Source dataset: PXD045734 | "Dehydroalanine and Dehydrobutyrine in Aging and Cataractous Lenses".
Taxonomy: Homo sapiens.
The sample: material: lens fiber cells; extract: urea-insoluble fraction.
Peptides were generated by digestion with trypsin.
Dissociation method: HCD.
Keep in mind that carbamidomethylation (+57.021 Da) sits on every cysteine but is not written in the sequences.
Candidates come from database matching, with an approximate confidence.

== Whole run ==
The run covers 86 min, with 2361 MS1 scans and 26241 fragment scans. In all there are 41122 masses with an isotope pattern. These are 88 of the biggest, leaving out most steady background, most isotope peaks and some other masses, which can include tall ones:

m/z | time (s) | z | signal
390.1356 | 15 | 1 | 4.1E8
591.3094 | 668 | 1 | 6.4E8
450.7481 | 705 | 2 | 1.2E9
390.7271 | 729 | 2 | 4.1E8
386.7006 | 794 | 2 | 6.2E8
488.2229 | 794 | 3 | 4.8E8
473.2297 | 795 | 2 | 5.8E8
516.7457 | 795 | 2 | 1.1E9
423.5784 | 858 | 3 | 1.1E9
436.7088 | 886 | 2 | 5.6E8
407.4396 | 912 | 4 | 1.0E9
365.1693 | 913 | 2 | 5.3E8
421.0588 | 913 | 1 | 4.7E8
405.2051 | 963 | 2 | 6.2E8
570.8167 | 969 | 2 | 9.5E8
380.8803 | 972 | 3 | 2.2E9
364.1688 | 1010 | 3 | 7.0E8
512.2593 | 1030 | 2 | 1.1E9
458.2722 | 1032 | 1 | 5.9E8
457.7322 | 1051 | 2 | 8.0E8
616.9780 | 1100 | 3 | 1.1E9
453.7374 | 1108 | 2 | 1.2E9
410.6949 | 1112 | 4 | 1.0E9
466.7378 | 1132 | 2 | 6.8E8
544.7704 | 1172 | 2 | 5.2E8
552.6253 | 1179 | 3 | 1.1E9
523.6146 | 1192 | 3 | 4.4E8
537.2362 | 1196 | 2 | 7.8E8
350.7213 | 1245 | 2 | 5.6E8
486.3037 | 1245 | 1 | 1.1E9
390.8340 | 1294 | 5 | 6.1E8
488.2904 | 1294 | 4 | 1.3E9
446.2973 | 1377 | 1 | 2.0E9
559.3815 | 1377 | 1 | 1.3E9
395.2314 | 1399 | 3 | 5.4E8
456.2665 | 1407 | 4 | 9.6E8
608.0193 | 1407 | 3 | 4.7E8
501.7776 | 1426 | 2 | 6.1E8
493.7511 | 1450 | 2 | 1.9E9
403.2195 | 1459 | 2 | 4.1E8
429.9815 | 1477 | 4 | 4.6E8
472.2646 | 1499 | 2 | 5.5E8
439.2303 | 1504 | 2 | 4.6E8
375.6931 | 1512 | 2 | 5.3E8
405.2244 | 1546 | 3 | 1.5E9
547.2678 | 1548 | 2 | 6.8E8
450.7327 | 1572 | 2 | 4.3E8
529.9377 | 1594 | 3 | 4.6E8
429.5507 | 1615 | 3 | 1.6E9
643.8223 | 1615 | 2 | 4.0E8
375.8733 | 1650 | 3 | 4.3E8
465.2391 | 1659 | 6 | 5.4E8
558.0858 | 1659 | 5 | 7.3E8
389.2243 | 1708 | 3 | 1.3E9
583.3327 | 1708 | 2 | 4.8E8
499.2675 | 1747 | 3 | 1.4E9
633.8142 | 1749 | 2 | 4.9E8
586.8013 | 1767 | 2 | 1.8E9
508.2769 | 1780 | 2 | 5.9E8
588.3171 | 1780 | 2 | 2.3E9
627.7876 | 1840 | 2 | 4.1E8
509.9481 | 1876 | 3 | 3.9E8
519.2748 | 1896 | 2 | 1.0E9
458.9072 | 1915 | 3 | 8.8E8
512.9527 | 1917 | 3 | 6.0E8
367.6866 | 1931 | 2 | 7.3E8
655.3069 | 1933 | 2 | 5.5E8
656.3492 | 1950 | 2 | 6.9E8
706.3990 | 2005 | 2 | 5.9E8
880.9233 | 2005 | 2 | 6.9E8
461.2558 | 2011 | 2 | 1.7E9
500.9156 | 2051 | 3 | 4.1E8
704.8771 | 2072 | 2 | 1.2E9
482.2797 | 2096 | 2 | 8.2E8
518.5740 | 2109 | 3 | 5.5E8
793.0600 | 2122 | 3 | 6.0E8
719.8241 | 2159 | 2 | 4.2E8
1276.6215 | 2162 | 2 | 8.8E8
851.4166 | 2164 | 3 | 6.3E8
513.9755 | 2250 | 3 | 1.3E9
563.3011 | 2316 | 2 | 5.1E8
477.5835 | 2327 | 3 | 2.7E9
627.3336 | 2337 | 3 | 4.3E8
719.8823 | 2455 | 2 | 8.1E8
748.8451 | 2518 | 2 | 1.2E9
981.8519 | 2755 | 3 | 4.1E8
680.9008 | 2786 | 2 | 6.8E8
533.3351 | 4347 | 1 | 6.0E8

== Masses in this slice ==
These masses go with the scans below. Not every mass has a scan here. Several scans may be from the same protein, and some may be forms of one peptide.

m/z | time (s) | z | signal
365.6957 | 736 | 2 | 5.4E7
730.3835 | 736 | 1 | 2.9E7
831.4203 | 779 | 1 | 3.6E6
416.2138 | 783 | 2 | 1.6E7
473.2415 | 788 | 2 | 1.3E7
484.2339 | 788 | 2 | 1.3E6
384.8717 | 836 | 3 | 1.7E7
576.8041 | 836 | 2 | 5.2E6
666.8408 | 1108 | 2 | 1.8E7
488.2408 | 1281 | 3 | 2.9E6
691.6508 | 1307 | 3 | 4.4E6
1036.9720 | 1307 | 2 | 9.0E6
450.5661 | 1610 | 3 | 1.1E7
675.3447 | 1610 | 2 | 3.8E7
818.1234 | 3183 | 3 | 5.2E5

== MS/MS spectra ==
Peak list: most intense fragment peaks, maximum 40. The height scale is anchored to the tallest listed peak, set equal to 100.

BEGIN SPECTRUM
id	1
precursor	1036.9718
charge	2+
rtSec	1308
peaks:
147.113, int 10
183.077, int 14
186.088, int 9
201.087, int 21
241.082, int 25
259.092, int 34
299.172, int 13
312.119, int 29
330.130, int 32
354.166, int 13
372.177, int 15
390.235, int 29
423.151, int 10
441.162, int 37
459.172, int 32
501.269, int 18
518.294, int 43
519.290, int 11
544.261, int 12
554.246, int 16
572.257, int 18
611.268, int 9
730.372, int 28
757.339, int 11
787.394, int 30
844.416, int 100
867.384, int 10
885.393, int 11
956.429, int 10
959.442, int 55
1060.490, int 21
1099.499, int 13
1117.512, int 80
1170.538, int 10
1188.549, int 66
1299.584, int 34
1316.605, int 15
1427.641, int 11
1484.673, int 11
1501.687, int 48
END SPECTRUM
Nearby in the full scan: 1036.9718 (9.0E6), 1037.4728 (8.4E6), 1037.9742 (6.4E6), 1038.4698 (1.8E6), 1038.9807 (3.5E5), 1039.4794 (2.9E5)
Top hit: EAEELGQQAGTN(deam)GGPDQGSVK (confidence 99%)
Labelled peaks: 147.113 y1 | 390.235 y4 | 518.294 y5 | 730.372 y7 | 787.394 y8 | 844.416 y9 | 959.442 y10 | 1060.490 y11 | 1117.512 y12 | 1188.549 y13 | 1316.605 y14 | 1501.687 y16 | 201.087 b2 | 330.130 b3 | 459.172 b4 | 572.257 b5 | 757.339 b7 | 885.393 b8 | 956.429 b9 | 501.269 y5-17 | 1099.499 y12-18 | 1170.538 y13-18 | 1299.584 y14-17 | 1427.641 y15-17 | 1484.673 y16-17 | 183.077 b2-18 | 312.119 b3-18 | 441.162 b4-18 | 554.246 b5-18 | 611.268 b6-18 | 867.384 b8-18 | 544.261 a5 | 186.088 internal-GQ | 241.082 internal-EE-18 | 259.092 internal-EE | 299.172 internal-LGQ | 354.166 internal-EEL-18 | 372.177 internal-EEL

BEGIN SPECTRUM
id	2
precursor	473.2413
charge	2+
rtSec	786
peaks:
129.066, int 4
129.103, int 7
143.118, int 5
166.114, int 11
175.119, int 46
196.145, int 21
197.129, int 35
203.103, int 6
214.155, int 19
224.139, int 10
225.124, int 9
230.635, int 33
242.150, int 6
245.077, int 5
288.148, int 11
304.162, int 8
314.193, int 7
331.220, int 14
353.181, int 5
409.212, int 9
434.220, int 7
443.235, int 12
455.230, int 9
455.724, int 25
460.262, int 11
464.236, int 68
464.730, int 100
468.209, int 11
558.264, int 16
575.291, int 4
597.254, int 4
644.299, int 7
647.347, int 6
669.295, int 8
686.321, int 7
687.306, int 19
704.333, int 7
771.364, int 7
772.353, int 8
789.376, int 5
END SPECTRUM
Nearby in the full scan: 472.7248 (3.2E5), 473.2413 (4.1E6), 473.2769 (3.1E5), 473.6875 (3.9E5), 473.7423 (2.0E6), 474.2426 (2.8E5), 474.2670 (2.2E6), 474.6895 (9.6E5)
Top hit: QLEDERR (confidence 99%)
Labelled peaks: 175.119 y1 | 331.220 y2 | 460.262 y3 | 575.291 y4 | 288.148 y4(2+) | 704.333 y5 | 409.212 y6(2+) | 242.150 b2 | 771.364 b6 | 314.193 y2-17 | 443.235 y3-17 | 558.264 y4-17 | 686.321 y5-18 | 687.306 y5-17 | 224.139 b2-18 | 225.124 b2-17 | 353.181 b3-18 | 468.209 b4-18 | 597.254 b5-18 | 214.155 a2 | 464.236 precursor-18(2+) | 464.730 precursor-17(2+) | 245.077 internal-ED

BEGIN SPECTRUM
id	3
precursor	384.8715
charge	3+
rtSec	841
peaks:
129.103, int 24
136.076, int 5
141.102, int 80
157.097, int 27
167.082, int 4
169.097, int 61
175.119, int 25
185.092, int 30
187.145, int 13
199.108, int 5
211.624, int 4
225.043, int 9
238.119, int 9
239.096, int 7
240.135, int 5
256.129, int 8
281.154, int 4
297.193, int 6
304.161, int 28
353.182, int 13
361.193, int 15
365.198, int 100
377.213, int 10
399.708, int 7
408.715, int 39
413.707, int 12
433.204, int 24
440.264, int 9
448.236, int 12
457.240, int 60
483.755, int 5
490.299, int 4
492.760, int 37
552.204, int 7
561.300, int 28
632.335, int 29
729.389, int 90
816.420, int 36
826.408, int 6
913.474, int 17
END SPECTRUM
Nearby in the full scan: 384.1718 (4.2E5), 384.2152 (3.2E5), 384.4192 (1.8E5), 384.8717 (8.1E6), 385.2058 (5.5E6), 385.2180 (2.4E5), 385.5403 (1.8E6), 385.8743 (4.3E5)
Top hit: APAPSPAKEER (confidence 99%)
Labelled peaks: 175.119 y1 | 304.161 y2 | 433.204 y3 | 561.300 y4 | 281.154 y4(2+) | 632.335 y5 | 729.389 y6 | 365.198 y6(2+) | 816.420 y7 | 408.715 y7(2+) | 913.474 y8 | 457.240 y8(2+) | 492.760 y9(2+) | 361.193 y10(3+) | 169.097 b2 | 240.135 b3 | 399.708 y7-18(2+) | 448.236 y8-18(2+) | 483.755 y9-18(2+) | 141.102 a2 | 157.097 internal-PS-28 | 167.082 internal-PS-18 | 185.092 internal-PS | 238.119 internal-APS-18 | 256.129 internal-APS | 297.193 internal-PAK | 353.182 internal-PAPS

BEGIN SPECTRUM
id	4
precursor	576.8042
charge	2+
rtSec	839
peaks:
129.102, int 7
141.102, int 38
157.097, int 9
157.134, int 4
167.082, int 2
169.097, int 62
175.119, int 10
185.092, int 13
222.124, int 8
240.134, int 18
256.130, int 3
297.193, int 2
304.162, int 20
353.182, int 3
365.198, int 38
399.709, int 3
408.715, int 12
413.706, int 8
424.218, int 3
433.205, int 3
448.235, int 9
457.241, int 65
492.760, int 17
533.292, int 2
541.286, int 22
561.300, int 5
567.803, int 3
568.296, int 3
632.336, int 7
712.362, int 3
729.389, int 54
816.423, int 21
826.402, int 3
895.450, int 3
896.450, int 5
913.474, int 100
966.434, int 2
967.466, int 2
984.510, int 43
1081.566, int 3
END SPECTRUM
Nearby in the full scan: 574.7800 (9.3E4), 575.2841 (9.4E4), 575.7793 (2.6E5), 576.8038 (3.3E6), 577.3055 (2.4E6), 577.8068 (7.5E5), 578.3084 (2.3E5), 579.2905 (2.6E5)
The same neutral mass as scan 3, at another charge and at about the same time. Recurring here: scan 3's y5, y6, y6(2+), y7, y7(2+), y8, y8(2+) and y9(2+).
Top hit: APAPSPAKEER (confidence 99%)
Labelled peaks: 175.119 y1 | 304.162 y2 | 433.205 y3 | 561.300 y4 | 632.336 y5 | 729.389 y6 | 365.198 y6(2+) | 816.423 y7 | 408.715 y7(2+) | 913.474 y8 | 457.241 y8(2+) | 984.510 y9 | 492.760 y9(2+) | 1081.566 y10 | 541.286 y10(2+) | 169.097 b2 | 240.134 b3 | 424.218 b5 | 712.362 y6-17 | 399.709 y7-18(2+) | 896.450 y8-17 | 448.235 y8-18(2+) | 222.124 b3-18 | 141.102 a2 | 567.803 precursor-18(2+) | 568.296 precursor-17(2+) | 157.097 internal-PS-28 | 167.082 internal-PS-18 | 185.092 internal-PS | 256.130 internal-APS | 297.193 internal-PAK | 353.182 internal-PAPS

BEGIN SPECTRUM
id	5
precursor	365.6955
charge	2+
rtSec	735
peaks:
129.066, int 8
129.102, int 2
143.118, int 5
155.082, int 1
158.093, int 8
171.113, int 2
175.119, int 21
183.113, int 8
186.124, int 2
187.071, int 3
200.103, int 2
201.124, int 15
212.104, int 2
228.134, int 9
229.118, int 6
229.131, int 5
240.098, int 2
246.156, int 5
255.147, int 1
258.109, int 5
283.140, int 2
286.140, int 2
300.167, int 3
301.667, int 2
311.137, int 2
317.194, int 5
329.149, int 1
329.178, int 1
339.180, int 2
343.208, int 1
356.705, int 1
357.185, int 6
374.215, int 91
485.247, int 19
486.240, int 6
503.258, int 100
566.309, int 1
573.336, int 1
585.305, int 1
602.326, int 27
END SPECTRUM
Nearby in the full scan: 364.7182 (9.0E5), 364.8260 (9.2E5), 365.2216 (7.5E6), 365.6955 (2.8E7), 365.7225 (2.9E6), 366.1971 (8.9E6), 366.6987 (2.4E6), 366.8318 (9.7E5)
Top hit: GAVEGAAR (confidence 99%)
Labelled peaks: 175.119 y1 | 246.156 y2 | 317.194 y3 | 374.215 y4 | 503.258 y5 | 602.326 y6 | 301.667 y6(2+) | 129.066 b2 | 228.134 b3 | 158.093 y1-17 | 229.131 y2-17 | 300.167 y3-17 | 485.247 y5-18 | 585.305 y6-17 | 357.185 precursor-17(2+) | 143.118 internal-AV-28 | 171.113 internal-AV | 187.071 internal-EG | 200.103 internal-GAA | 201.124 internal-VE-28 | 229.118 internal-VE | 240.098 internal-EGA-18 | 258.109 internal-EGA | 286.140 internal-VEG

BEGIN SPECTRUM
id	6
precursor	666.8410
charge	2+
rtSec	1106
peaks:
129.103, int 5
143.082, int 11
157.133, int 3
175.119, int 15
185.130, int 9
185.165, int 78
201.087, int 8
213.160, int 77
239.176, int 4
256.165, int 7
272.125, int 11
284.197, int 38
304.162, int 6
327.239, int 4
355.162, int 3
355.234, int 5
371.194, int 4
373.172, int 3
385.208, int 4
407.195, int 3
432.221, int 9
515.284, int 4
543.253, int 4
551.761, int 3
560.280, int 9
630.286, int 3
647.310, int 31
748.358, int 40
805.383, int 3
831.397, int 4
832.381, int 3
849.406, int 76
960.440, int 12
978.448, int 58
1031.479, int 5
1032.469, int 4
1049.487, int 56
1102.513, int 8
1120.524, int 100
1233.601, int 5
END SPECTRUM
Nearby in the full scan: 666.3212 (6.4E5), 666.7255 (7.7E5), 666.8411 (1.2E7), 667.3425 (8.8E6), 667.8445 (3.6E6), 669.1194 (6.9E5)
Top hit: VLAAETTSQQER (confidence 99%)
Labelled peaks: 175.119 y1 | 304.162 y2 | 432.221 y3 | 560.280 y4 | 647.310 y5 | 748.358 y6 | 849.406 y7 | 978.448 y8 | 1049.487 y9 | 1120.524 y10 | 1233.601 y11 | 213.160 b2 | 284.197 b3 | 355.234 b4 | 543.253 y4-17 | 630.286 y5-17 | 831.397 y7-18 | 832.381 y7-17 | 960.440 y8-18 | 1031.479 y9-18 | 1032.469 y9-17 | 1102.513 y10-18 | 551.761 y10-18(2+) | 185.165 a2 | 327.239 a4 | 143.082 internal-AA | 157.133 internal-LA-28 | 185.130 internal-LA | 201.087 internal-AE | 256.165 internal-LAA | 272.125 internal-AAE | 373.172 internal-AAET | 385.208 internal-LAAE

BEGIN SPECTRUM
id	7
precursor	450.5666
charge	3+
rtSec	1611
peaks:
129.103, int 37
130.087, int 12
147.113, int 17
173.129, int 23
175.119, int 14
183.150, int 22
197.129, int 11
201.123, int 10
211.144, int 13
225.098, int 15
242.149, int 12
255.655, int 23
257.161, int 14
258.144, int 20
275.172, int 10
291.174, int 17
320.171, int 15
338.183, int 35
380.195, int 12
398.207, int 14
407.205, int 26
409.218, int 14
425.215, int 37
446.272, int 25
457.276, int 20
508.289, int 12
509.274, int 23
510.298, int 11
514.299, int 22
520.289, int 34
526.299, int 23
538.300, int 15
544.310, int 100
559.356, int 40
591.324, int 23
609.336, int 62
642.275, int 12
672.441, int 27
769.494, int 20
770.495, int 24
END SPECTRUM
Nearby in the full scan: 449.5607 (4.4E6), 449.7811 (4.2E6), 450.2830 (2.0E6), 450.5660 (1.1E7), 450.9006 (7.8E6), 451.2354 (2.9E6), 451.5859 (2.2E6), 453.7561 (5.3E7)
Top hit: SLHSIAVSS(ph)IQK (confidence 70%) or SLHSIAVS(ph)SIQK (confidence 25%)
Labelled peaks for the leading candidate: 147.113 y1 | 275.172 y2 | 201.123 b2 | 338.183 b3 | 425.215 b4 | 538.300 b5 | 609.336 b6 | 129.103 y1-18 | 130.087 y1-17 | 257.161 y2-18 | 258.144 y2-17 | 457.276 y4-98 | 544.310 y5-98 | 526.299 y10-98(2+) | 320.171 b3-18 | 407.205 b4-18 | 520.289 b5-18 | 591.324 b6-18 | 173.129 a2 | 225.098 internal-HS | 242.149 internal-IQ | 409.218 internal-HSIA

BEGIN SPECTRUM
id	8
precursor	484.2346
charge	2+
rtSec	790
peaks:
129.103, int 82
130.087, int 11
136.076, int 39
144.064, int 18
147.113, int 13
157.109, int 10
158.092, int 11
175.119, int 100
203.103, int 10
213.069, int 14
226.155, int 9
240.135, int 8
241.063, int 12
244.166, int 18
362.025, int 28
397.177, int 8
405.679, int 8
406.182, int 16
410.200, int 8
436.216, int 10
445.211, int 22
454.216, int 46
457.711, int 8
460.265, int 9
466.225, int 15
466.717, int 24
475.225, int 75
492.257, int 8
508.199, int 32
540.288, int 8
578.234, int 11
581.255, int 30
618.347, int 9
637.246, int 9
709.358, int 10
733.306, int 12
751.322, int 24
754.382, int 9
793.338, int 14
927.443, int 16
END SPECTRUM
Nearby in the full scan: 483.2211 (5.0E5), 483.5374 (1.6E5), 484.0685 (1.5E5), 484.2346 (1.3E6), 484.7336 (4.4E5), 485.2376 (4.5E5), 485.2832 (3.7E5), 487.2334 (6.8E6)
Against scan 2, this peptide measures about 21.99 Da heavier. The peaks in common include that scan's y1 and y3. Shifted by that mass: that scan's b6 to 793.338.
Top hit: QLEDERR, carrying a sodium ion in place of a proton (+21.982 Da) at an undetermined site (confidence 60%) or other (confidence 40%)
Labelled peaks: 175.119 y1 | 460.265 y3 | 508.199 b4 | 637.246 b5 | 793.338 b6 | 397.177 b6(2+) | 157.109 y1-18 | 158.092 y1-17 | 475.225 precursor-18(2+)

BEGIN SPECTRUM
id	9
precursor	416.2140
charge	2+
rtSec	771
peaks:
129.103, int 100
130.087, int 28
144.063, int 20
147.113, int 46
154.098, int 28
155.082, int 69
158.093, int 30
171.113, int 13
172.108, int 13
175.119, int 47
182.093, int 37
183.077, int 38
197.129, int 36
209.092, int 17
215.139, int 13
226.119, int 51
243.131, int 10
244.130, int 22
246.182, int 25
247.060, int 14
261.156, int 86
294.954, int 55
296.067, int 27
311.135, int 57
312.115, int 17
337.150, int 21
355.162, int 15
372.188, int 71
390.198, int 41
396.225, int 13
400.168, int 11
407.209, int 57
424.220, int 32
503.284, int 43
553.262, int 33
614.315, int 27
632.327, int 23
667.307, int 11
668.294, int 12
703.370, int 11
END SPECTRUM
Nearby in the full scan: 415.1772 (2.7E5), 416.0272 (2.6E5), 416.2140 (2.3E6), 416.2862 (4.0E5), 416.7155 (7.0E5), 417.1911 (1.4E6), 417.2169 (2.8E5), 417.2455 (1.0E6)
Top hit: QAEIENK (confidence 99%)
Labelled peaks: 147.113 y1 | 261.156 y2 | 390.198 y3 | 503.284 y4 | 632.327 y5 | 703.370 y6 | 129.103 y1-18 | 130.087 y1-17 | 244.130 y2-17 | 372.188 y3-18 | 614.315 y5-18 | 182.093 b2-18 | 183.077 b2-17 | 311.135 b3-18 | 424.220 b4-18 | 553.262 b5-18 | 667.307 b6-18 | 668.294 b6-17 | 172.108 a2 | 407.209 precursor-18(2+)

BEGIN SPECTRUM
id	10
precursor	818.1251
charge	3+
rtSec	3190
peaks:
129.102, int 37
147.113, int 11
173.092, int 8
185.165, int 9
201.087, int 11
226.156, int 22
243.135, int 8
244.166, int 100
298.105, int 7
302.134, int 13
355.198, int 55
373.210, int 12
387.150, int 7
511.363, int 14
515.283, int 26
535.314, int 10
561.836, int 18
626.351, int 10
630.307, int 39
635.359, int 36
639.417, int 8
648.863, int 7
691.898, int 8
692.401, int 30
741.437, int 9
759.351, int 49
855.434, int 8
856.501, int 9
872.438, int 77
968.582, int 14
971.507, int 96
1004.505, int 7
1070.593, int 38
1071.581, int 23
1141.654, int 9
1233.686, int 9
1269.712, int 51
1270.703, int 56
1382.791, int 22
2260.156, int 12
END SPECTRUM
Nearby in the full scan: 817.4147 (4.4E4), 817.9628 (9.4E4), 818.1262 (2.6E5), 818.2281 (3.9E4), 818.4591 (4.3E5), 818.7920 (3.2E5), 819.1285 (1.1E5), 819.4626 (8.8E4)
Top hit: KVLGLQDTITAELVVIEDAAEPK (confidence 99%)
Labelled peaks: 147.113 y1 | 244.166 y2 | 373.210 y3 | 515.283 y5 | 630.307 y6 | 759.351 y7 | 872.438 y8 | 971.507 y9 | 1070.593 y10 | 511.363 b5 | 639.417 b6 | 968.582 b9 | 535.314 b10(2+) | 1269.712 b12 | 635.359 b12(2+) | 1382.791 b13 | 691.898 b13(2+) | 741.437 b14(2+) | 129.102 y1-18 | 226.156 y2-18 | 355.198 y3-18 | 561.836 b11-18(2+) | 626.351 b12-18(2+) | 173.092 internal-TA | 201.087 internal-AE | 243.135 internal-EL | 302.134 internal-TAE | 387.150 internal-EDAA

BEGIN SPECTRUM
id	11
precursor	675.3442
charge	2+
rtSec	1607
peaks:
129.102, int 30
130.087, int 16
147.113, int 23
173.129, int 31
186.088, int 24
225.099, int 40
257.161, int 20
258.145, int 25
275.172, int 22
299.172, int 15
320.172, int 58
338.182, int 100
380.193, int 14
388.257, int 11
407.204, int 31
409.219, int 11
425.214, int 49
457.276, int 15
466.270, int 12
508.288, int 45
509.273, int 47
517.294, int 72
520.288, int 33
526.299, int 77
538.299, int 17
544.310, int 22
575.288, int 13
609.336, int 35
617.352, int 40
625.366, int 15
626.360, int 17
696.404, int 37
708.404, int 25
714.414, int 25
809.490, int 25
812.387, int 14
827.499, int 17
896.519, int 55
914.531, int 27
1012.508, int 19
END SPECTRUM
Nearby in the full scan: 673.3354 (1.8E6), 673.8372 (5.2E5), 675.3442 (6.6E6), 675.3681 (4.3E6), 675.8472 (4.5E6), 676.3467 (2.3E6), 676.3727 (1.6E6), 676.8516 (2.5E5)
Top hit: SLHSIAVSS(ph)IQK (confidence 75%) or SLHSIAVS(ph)SIQK (confidence 20%)
Labelled peaks for the leading candidate: 147.113 y1 | 275.172 y2 | 388.257 y3 | 812.387 y7 | 1012.508 y9 | 575.288 y10(2+) | 338.182 b3 | 425.214 b4 | 538.299 b5 | 609.336 b6 | 708.404 b7 | 129.102 y1-18 | 130.087 y1-17 | 257.161 y2-18 | 258.145 y2-17 | 457.276 y4-98 | 544.310 y5-98 | 714.414 y7-98 | 827.499 y8-98 | 914.531 y9-98 | 526.299 y10-98(2+) | 320.172 b3-18 | 407.204 b4-18 | 520.288 b5-18 | 173.129 a2 | 626.360 precursor-98(2+) | 225.099 internal-HS | 409.219 internal-HSIA

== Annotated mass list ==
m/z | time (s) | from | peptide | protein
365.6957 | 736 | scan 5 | GAVEGAAR | PALM
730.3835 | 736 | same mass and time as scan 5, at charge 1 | GAVEGAAR | PALM
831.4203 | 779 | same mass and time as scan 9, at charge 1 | QAEIENK | PALM
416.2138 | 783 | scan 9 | QAEIENK | PALM
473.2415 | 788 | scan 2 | QLEDERR | PALM
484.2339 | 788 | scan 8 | QLEDERR + a sodium ion in place of a proton (+21.982 Da) (site open) (uncertain) | PALM, if the peptide is right
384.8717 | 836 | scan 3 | APAPSPAKEER | PALM
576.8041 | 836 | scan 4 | APAPSPAKEER | PALM
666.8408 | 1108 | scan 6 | VLAAETTSQQER | PALM
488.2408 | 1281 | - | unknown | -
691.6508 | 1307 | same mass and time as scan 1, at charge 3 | EAEELGQQAGTN(deam)GGPDQGSVK | GJA8
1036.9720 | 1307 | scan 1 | EAEELGQQAGTN(deam)GGPDQGSVK | GJA8
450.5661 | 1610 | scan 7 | SLHSIAVSS(ph)IQK (site uncertain) | GJA8
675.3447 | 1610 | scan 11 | SLHSIAVSS(ph)IQK (site uncertain) | GJA8
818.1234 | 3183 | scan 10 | KVLGLQDTITAELVVIEDAAEPK | PALM

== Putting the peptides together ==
- Scans 1, 7 and 11: 2 peptides of Gap junction alpha-8 protein (GJA8, P48165). These scans cover residues 110-130 and 251-262 of its 433 residues.
- Scans 2, 3, 4, 5, 6, 9 and 10: 6 peptides of Paralemmin-1 (PALM, O75781). These scans cover residues 3-14, 25-31, 34-40, 120-130, 258-265 and 316-338 of its 387 residues. Scan 8 may belong here too.